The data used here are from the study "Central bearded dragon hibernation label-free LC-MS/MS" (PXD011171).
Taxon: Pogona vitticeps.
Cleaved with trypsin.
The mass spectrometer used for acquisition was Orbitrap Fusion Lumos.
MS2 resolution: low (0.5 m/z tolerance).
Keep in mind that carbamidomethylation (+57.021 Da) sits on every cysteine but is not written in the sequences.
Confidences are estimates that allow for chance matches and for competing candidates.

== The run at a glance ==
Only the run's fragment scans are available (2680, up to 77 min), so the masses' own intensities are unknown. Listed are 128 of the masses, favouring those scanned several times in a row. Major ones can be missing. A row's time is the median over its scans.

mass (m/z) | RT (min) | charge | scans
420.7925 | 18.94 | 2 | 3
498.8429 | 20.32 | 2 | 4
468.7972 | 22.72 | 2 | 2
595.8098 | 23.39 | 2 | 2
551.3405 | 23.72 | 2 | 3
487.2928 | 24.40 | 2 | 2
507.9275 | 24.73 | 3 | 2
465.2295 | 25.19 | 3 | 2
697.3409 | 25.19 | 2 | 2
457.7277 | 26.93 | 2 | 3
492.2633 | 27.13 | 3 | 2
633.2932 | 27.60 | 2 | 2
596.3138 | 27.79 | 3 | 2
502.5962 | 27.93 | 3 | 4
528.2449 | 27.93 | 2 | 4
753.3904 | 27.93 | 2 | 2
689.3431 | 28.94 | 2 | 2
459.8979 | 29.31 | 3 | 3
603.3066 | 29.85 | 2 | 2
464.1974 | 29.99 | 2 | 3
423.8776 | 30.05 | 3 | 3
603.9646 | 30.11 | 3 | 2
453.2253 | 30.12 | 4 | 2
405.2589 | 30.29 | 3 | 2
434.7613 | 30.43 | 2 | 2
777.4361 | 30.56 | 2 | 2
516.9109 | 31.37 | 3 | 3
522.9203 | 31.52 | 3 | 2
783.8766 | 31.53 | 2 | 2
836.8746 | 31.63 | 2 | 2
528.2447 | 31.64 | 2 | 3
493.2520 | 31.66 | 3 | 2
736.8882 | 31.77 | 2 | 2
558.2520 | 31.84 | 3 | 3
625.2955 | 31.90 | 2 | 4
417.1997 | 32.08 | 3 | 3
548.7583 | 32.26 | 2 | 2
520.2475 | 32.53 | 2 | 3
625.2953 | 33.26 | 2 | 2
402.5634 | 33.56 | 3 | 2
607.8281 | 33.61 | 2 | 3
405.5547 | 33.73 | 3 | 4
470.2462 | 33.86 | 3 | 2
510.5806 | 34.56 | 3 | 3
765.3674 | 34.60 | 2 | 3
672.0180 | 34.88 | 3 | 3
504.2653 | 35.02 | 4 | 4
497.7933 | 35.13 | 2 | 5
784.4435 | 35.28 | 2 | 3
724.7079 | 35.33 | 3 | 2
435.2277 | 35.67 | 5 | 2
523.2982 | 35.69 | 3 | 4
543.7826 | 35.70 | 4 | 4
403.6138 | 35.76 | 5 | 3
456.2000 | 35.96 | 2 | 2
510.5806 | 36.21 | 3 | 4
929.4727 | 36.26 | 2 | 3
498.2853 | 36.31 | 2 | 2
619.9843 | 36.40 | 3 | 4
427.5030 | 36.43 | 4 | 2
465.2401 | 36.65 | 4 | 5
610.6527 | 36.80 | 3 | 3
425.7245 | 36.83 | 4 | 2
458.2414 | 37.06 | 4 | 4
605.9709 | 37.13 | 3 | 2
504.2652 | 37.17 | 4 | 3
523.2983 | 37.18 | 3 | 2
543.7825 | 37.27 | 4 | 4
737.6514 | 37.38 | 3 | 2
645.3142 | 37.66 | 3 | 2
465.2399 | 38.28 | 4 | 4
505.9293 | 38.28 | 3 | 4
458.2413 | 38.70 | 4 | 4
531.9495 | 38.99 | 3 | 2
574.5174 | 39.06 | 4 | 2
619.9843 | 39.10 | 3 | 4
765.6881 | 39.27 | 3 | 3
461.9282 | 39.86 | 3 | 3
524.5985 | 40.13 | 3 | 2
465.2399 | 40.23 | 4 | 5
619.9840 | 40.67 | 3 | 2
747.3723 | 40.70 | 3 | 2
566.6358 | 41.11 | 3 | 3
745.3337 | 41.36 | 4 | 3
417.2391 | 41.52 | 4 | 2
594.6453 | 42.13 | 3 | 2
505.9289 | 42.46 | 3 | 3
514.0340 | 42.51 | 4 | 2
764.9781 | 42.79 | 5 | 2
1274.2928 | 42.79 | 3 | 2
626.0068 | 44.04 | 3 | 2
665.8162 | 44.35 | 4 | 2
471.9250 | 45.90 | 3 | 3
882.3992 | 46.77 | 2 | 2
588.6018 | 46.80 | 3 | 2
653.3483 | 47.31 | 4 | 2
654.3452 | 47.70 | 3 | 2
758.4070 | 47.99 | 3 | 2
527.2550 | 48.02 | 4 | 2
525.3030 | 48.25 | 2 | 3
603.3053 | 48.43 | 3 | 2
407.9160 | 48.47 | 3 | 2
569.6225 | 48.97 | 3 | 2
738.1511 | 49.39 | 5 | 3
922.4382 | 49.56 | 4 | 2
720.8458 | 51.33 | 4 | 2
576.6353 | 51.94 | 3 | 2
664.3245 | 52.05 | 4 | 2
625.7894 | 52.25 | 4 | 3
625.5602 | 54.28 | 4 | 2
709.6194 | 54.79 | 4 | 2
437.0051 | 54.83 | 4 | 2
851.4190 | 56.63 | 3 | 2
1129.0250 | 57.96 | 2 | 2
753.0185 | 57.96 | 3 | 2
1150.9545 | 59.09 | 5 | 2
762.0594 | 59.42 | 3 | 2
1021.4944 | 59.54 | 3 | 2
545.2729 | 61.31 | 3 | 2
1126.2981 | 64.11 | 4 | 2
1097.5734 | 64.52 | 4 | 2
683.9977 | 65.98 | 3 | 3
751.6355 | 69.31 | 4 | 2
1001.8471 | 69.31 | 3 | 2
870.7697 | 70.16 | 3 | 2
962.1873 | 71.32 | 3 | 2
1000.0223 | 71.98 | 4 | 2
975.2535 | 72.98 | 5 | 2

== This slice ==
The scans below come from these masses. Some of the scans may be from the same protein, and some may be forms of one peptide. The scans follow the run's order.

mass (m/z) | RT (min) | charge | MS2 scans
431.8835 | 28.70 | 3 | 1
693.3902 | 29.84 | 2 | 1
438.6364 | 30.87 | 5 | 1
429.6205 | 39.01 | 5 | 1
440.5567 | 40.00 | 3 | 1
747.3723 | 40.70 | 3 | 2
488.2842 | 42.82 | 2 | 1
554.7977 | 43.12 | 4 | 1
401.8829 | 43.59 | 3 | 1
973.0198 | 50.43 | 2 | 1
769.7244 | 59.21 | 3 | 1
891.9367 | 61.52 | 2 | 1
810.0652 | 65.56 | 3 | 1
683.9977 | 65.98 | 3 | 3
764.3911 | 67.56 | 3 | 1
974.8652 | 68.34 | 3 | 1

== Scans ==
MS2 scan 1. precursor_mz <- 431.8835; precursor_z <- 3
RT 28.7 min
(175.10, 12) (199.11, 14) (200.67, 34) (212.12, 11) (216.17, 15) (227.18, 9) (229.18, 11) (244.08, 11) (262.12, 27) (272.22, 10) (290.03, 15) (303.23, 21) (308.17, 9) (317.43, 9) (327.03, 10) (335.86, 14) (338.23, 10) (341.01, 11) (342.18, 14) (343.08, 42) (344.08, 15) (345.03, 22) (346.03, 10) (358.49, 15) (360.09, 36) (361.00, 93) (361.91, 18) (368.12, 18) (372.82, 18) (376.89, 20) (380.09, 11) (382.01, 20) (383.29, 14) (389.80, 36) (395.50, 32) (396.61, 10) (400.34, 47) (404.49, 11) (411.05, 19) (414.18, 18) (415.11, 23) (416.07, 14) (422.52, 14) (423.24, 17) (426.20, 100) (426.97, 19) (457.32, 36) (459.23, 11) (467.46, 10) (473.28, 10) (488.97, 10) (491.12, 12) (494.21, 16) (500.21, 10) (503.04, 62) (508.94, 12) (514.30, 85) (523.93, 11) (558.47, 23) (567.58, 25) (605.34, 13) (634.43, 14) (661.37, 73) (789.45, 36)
Call: CESKKFGGPGAR
Match probability: 99%
Marked peaks: 426.20 precursor-H2O^3 | 514.30 y6 | 661.37 y7 | 503.04 y10^2 | 400.34 y4 | 457.32 y5 | 789.45 y8 | 200.67 y4^2 | 395.50 y8^2 | 262.12 a2 | 567.58 y11^2 | 303.23 y3 | 290.03 b2 | 605.34 a5 | 175.10 y1 | 229.18 y2-NH3 or y5^2 | 459.23 y9^2

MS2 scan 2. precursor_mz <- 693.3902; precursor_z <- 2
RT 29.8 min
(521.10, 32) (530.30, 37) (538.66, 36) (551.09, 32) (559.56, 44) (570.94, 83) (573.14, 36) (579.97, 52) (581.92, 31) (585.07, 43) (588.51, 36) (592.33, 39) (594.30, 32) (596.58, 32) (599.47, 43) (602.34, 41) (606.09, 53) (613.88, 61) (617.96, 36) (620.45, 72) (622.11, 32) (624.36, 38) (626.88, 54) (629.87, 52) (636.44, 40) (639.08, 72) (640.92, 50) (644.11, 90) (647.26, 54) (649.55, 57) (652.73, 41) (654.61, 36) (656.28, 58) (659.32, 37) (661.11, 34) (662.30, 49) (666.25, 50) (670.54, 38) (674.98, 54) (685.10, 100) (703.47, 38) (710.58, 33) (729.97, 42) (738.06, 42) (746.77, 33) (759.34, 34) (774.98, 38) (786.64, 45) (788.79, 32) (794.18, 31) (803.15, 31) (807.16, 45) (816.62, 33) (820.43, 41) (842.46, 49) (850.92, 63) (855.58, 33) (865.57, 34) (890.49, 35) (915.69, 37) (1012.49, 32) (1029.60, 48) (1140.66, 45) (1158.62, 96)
Call: VKENENLNKAVK
Match probability: 99%
Marked peaks: 1158.62 y10 | 1029.60 y9 | 786.64 y7 | 1140.66 b10 | 915.69 y8

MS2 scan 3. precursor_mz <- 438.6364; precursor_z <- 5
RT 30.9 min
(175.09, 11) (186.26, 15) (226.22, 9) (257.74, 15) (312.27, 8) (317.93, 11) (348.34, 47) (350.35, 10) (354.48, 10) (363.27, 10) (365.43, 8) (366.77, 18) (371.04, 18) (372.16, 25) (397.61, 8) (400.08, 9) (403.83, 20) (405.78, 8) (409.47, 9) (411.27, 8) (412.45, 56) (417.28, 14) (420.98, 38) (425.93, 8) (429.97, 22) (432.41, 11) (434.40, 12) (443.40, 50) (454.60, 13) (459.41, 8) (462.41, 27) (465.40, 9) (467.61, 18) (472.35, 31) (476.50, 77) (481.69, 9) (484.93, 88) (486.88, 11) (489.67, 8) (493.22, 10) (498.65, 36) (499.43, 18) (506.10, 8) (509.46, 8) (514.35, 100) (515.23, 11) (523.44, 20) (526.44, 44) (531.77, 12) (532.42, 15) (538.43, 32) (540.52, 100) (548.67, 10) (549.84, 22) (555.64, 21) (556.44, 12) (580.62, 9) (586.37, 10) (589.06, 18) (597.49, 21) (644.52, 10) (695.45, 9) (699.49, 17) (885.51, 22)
Call: IGRRPDQQQPQGEGKPIER
Match probability: 99%
Marked peaks: 514.35 y4 | 540.52 b9^2 | 476.50 b8^2 | 412.45 b7^2 | 443.40 y8^2 | 348.34 b6^2 | 885.51 y8 | 589.06 b10^2 | 699.49 y6 | 417.28 y3 | 515.23 y4+i | 175.09 y1 | 350.35 y6^2 | 465.40 b4-H2O | 695.45 b6 | 365.43 y10-NH3^3

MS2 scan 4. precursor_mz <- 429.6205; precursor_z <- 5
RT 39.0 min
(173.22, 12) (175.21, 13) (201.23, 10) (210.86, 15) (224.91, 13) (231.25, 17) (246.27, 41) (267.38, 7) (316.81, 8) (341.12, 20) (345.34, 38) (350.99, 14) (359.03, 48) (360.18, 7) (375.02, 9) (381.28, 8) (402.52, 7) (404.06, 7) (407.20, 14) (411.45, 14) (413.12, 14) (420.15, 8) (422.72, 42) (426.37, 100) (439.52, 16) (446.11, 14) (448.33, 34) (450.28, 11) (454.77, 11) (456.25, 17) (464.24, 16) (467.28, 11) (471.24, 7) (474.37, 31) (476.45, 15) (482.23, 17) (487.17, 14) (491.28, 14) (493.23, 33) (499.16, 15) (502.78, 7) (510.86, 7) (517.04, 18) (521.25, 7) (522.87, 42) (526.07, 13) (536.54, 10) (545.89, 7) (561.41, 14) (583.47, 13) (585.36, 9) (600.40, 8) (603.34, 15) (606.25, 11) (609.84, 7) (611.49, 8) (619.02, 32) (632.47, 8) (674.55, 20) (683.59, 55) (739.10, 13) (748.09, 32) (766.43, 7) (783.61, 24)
Call: none found

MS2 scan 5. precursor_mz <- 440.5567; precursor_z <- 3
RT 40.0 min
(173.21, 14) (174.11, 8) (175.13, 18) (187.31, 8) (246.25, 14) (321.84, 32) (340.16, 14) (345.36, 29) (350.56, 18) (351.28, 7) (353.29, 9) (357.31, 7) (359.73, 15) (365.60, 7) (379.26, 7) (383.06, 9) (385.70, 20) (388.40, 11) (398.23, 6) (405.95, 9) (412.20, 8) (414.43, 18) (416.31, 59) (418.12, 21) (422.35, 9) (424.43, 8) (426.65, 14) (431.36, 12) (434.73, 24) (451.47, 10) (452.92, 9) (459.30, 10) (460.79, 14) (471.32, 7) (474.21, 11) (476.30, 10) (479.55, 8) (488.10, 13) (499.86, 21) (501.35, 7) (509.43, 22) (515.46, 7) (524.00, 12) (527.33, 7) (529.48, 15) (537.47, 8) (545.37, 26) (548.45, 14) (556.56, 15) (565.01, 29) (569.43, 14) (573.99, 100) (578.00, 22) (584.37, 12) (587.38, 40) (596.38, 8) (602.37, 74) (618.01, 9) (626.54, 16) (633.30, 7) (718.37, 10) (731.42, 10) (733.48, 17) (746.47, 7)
Call: (ac)-MERKMGEAVAR
Match probability: 99%
Marked peaks: 573.99 y10^2 | 602.37 y6 | 416.31 y4 | 587.38 b4 | 345.36 y3 | 545.37 y5 | 434.73 precursor-H2O^3 | 509.43 y9^2 | 175.13 y1 | 733.48 y7 | 359.73 b5^2 | 246.25 y2 | 431.36 y8^2 | 388.40 b6^2 | 718.37 b5 | 459.30 b3 | 452.92 b7^2 | 527.33 y5-H2O | 379.26 b6-H2O^2 | 398.23 y4-H2O

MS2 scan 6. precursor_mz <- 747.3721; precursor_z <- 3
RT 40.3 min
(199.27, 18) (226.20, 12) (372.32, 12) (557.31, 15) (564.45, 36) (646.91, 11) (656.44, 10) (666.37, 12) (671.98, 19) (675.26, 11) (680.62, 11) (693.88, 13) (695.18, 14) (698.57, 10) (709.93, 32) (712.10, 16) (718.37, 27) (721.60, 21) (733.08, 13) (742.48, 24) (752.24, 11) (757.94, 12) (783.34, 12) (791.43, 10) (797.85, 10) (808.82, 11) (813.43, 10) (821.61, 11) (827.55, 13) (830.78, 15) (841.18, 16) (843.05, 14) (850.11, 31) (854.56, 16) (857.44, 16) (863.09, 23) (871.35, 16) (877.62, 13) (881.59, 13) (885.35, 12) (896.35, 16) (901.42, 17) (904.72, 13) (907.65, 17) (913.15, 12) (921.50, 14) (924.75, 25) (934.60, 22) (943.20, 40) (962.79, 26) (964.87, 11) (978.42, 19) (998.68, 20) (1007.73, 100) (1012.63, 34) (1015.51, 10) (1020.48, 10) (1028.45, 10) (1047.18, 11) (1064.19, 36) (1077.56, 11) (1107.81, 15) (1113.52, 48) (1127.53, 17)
Call: no confident match

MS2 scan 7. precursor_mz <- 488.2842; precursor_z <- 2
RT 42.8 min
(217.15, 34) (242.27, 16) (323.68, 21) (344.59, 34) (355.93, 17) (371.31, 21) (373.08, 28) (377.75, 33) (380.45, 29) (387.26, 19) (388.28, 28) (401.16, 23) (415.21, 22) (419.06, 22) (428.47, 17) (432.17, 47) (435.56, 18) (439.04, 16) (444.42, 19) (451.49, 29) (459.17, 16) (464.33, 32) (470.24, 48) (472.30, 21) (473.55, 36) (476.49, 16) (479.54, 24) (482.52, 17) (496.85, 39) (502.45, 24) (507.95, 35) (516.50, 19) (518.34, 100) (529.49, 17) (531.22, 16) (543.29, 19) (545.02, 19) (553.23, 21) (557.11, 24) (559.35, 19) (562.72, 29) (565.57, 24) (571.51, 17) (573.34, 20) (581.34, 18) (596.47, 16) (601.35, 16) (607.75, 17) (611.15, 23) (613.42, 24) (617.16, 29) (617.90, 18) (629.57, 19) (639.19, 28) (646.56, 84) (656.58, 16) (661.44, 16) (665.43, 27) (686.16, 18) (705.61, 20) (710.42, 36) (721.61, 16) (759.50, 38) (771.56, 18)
Call: SELKFVPR
Match probability: 98%
Marked peaks: 518.34 y4 | 646.56 y5 | 759.50 y6 | 217.15 b2 | 380.45 y6^2 | 479.54 precursor-H2O^2 | 371.31 y3

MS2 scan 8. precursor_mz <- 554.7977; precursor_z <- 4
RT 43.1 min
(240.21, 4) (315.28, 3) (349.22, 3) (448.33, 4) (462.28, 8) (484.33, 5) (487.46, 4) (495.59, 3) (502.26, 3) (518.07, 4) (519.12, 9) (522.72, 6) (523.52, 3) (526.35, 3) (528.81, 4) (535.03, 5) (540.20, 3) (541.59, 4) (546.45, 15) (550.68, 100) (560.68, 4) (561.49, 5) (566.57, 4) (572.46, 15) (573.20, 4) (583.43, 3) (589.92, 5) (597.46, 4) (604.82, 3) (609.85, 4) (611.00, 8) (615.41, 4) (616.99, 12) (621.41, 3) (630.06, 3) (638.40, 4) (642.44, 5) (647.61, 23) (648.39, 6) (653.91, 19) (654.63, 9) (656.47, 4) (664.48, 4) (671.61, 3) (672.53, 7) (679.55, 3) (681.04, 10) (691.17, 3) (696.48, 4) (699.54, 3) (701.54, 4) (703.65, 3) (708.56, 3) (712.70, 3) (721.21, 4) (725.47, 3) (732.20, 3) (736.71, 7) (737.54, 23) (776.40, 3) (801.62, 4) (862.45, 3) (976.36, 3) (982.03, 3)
Call: none found

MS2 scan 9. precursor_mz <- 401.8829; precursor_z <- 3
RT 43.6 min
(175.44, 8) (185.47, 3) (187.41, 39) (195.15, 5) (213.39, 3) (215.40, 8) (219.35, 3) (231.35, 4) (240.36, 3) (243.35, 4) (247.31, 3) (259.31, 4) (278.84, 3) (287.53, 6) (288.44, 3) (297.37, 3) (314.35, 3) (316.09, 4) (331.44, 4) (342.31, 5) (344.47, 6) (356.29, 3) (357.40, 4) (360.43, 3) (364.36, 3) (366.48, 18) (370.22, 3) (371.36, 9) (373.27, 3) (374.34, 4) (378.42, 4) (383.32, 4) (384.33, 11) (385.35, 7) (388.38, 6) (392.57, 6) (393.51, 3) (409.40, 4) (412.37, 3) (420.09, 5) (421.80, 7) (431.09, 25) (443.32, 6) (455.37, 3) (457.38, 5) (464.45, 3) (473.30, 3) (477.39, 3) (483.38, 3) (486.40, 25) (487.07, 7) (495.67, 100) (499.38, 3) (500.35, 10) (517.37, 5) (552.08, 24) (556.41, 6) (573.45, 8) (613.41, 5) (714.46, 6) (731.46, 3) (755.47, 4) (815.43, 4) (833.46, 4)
Call: TLEETLEGRR
Match probability: 99%
Marked peaks: 495.67 y8^2 | 187.41 a2 | 431.09 y7^2 | 486.40 y8-H2O^2 | 552.08 y9^2 | 366.48 y6^2 | 500.35 y4-NH3 | 371.36 y3-NH3 | 175.44 y1 | 215.40 b2 | 388.38 y3 | 331.44 y2

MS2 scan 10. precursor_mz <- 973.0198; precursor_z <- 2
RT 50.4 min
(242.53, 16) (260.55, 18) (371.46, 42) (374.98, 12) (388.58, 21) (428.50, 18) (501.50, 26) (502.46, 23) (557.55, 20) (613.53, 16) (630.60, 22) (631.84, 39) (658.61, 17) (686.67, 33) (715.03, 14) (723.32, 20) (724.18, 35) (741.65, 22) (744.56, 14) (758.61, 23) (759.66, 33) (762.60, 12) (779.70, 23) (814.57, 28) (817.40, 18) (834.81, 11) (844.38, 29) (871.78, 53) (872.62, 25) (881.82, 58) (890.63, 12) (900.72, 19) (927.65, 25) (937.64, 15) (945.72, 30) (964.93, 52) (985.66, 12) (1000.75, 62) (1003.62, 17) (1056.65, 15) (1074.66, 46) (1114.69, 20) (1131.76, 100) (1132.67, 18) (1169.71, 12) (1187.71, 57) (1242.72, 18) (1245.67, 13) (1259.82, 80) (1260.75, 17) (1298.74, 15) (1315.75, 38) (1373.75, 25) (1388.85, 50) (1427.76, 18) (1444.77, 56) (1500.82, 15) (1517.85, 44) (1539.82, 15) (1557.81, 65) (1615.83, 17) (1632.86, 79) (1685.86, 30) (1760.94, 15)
Call: ALKDEEKMEIQEIQLK
Match probability: 50%
Lower-ranked matches: ALKDEEKMELQEIQLK (50%)
Marked peaks for the first candidate: 1131.76 y9 | 1259.82 y10 | 1632.86 y13 | 1557.81 b13 | 1000.75 y8 | 1187.71 b10 | 1444.77 b12 | 871.78 y7 | 964.93 precursor-NH3^2 | 1388.85 y11 | 1074.66 b9 | 1517.85 y12 | 1315.75 b11 | 759.66 y12^2 | 1685.86 b14 | 945.72 b8 | 814.57 b7 | 501.50 y4 | 927.65 b8-H2O | 872.62 y7+i | 758.61 y6 | 779.70 b13^2 | 630.60 y5 or y10^2 | 1114.69 y9-NH3 | 557.55 y9-H2O^2 or b5 | 1427.76 b12-NH3 | 428.50 b4 | 1132.67 y9+i | 1242.72 y10-NH3 | 1615.83 y13-NH3 | 1260.75 y10+i | 613.53 y5-NH3 | 1760.94 y14 | 1539.82 b13-H2O | 1298.74 b11-NH3 | 937.64 y15^2 | 1056.65 b9-H2O | 1500.82 y12-NH3 | 1169.71 b10-H2O

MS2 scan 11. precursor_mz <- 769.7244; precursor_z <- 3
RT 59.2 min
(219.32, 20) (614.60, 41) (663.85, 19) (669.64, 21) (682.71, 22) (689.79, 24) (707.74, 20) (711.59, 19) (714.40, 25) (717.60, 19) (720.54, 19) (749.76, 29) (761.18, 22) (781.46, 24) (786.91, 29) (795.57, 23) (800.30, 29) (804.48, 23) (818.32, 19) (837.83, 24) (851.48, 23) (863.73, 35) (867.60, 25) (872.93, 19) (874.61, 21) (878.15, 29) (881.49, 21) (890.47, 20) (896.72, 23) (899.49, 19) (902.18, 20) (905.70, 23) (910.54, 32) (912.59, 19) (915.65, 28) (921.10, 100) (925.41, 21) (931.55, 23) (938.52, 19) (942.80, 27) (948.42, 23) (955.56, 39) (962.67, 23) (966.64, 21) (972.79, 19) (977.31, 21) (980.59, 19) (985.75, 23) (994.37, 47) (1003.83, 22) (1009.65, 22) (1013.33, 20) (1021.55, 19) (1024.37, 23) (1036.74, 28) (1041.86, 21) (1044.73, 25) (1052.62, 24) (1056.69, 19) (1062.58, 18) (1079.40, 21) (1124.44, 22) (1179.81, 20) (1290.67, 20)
Call: LKYKAISEELDHALNDM(ox)TSI
Match probability: 95%
Marked peaks: 921.10 b16^2 | 994.37 b17^2 | 614.60 b16^3 | 863.73 b15^2 | 749.76 b13^2 | 714.40 b12^2 | 804.48 b7 | 1290.67 b11 | 219.32 y2 | 717.60 b6 | 1062.58 b9

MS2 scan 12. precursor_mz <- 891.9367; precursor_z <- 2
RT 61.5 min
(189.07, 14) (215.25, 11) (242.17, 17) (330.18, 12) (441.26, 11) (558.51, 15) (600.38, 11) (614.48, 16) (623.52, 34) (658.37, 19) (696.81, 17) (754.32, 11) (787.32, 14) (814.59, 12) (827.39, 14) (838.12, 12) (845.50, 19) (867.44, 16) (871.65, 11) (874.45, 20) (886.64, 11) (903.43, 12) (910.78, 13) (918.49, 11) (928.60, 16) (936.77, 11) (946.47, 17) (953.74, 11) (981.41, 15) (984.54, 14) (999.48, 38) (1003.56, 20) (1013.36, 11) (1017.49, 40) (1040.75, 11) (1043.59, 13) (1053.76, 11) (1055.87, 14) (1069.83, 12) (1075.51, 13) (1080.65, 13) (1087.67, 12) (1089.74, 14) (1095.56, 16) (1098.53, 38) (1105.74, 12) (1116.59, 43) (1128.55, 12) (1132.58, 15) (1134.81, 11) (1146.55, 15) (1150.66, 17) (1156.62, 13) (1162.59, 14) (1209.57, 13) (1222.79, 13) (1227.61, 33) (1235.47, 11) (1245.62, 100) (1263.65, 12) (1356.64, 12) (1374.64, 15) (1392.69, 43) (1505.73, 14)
Call: ELTDEKETAVEFLSTA
Match probability: 99%
Marked peaks: 1245.62 b11 | 1392.69 b12 | 1116.59 b10 | 1017.49 b9 | 999.48 b9-H2O | 1098.53 b10-H2O | 623.52 b11^2 | 1227.61 b11-H2O | 845.50 b7 | 946.47 b8 | 696.81 b12^2 | 1374.64 b12-H2O | 827.39 b7-H2O | 1505.73 b13 | 918.49 a8 | 441.26 b4-H2O | 215.25 a2

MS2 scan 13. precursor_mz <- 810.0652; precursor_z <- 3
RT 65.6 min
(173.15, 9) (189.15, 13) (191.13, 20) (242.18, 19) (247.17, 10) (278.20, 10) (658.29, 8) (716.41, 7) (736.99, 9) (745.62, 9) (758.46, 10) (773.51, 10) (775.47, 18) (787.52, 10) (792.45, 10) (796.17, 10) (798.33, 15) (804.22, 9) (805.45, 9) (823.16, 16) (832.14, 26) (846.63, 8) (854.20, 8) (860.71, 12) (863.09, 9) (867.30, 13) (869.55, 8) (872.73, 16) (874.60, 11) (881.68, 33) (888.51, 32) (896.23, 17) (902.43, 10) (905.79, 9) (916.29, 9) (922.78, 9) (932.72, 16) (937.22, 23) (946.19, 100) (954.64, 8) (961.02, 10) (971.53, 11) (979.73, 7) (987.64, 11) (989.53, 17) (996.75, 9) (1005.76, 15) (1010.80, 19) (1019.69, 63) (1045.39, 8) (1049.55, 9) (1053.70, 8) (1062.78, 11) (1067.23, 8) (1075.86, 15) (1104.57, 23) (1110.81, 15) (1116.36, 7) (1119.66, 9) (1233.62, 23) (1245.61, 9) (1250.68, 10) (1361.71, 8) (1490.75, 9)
Compared with scan 12, the neutral mass is about 645.31 Da heavier. Moved by the same mass, divided by the ion's charge: that scan's b7 to 1490.75 (b13 here), b11^2 to 946.19 (b17^2 here), b12^2 to 1019.69 (b18^2 here).
Call: MDVTAKELTDEKETAVEFLSTA
Match probability: 99%
Marked peaks: 946.19 b17^2 | 1019.69 b18^2 | 881.68 b16^2 | 888.51 b8 | 832.14 b15^2 | 1233.62 b11 | 937.22 b17-H2O^2 | 1104.57 b10 | 191.13 y2 | 775.47 b7 | 989.53 b9 | 823.16 b15-H2O^2 | 1110.81 b20-H2O^2 | 971.53 b9-H2O | 787.52 b14-H2O^2 | 278.20 y3 | 247.17 b2 | 758.46 b7-NH3 | 1049.55 y10-H2O | 736.99 b13-H2O^2 | 804.22 precursor-H2O^3 | 173.15 y2-H2O | 1490.75 b13 | 1119.66 b20^2 | 1361.71 b12 | 1067.23 b19-H2O^2

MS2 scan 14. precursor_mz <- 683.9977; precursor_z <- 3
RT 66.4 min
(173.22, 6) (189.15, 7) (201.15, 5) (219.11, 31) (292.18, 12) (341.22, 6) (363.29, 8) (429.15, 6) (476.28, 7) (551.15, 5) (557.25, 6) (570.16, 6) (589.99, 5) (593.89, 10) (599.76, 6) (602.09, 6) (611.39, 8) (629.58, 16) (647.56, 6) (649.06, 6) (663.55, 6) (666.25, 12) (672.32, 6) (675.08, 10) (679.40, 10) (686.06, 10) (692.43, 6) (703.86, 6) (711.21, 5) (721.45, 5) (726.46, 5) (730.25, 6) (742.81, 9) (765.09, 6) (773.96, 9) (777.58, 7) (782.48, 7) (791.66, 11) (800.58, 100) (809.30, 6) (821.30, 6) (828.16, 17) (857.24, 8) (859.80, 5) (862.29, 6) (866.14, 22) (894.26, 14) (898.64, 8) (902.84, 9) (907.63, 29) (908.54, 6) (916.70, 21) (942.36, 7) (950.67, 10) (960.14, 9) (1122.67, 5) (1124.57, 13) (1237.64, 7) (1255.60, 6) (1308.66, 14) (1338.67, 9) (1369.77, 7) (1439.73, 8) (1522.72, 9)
Call: YKAISEELDHALNDMTSI
Match probability: 99%
Marked peaks: 800.58 b14^2 | 219.11 y2 | 907.63 b16-H2O^2 | 866.14 b15^2 | 916.70 b16^2 | 629.58 b11^2 | 292.18 b2 | 791.66 b14-H2O^2 | 686.06 b12^2 | 593.89 b10^2 | 960.14 b17^2 | 742.81 b13^2 | 363.29 b3 | 611.39 b16^3 | 476.28 b4 | 692.43 b6 | 821.30 b7 | 201.15 y2-H2O

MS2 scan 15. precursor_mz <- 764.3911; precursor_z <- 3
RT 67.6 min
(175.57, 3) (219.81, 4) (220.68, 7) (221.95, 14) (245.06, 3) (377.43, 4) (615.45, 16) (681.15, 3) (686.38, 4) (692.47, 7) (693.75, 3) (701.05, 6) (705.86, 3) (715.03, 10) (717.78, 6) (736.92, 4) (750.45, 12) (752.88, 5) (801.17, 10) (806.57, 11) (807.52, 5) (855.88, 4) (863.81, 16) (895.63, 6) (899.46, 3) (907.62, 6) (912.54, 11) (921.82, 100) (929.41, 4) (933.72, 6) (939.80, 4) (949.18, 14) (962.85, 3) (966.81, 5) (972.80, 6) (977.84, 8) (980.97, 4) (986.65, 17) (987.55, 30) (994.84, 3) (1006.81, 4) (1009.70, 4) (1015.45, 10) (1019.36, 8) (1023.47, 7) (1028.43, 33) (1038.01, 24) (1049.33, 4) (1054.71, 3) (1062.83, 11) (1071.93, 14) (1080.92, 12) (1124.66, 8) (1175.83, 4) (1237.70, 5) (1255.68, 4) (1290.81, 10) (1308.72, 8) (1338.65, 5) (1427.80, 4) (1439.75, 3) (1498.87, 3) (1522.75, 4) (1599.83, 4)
Compared with scan 11, the neutral mass is about 16.00 Da lighter. Shared peaks include that scan's b9, b11 and b15^2. Shifted by that mass, divided by the ion's charge: scan 11's b17^2 to 986.65.
Call: LKYKAISEELDHALNDMTSI
Match probability: 99%
Marked peaks: 1028.43 b18-H2O^2 or b18-NH3^2 | 986.65 b17^2 | 615.45 y11^2 | 863.81 b15^2 | 1071.93 b19-H2O^2 or b19-NH3^2 | 1080.92 b19^2 or y19-H2O^2 | 806.57 b14^2 | 1062.83 b9 | 1290.81 b11 | 977.84 b17-H2O^2 or b17-NH3^2 | 933.72 b8 | 1427.80 b12 | 1175.83 b10 | 1498.87 b13

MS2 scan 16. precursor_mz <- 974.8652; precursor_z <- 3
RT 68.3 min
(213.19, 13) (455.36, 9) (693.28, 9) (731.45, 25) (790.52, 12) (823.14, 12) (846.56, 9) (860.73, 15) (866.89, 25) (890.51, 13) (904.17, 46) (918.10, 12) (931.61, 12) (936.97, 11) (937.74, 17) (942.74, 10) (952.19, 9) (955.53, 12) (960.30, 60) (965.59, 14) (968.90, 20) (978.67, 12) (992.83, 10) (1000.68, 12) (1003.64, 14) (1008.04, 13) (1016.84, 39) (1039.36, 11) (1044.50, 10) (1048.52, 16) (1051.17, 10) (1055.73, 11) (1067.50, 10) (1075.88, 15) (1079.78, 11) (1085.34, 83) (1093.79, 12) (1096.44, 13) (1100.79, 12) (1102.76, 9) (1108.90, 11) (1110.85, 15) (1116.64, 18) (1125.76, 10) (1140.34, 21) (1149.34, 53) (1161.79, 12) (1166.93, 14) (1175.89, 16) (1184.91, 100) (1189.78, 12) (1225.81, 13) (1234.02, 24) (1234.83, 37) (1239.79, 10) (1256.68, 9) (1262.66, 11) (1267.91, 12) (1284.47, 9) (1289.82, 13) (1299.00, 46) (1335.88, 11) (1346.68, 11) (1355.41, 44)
Call: unidentified

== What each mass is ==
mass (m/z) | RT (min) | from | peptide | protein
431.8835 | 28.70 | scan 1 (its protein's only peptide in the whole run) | CESKKFGGPGAR | RPS16 (rests on one peptide)
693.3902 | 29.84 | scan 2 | VKENENLNKAVK | Microtubule-associated protein (A0ABM5GME4)
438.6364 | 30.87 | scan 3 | IGRRPDQQQPQGEGKPIER | SERBP1
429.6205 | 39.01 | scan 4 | no label | -
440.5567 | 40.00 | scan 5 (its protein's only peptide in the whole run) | (ac)-MERKMGEAVAR | LRRC20 (rests on one peptide)
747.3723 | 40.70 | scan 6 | no label | -
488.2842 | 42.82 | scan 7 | SELKFVPR | SMPX
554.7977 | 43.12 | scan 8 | no label | -
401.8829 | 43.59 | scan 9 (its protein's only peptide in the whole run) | TLEETLEGRR | IMMT (rests on one peptide)
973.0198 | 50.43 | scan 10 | ALKDEEKMEIQEIQLK (I or L uncertain) | TPM1
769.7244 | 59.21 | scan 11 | LKYKAISEELDHALNDM(ox)TSI | TPM1
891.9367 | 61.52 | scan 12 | ELTDEKETAVEFLSTA | MDH1
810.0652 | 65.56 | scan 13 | MDVTAKELTDEKETAVEFLSTA | MDH1
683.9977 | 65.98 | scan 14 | YKAISEELDHALNDMTSI | TPM1
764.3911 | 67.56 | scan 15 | LKYKAISEELDHALNDMTSI | TPM1
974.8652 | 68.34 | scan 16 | no label | -

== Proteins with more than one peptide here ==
- Scans 10, 11, 14 and 15: 3 peptides of Tropomyosin alpha-1 chain isoform X22 (TPM1, A0ABM5EYB5). These scans cover residues 134-149 and 265-284 of its 334 residues.
- Scans 12 and 13: 2 peptides of Malate dehydrogenase (MDH1, A0A6J0UFW8). These scans cover residues 313-334 of its 334 residues.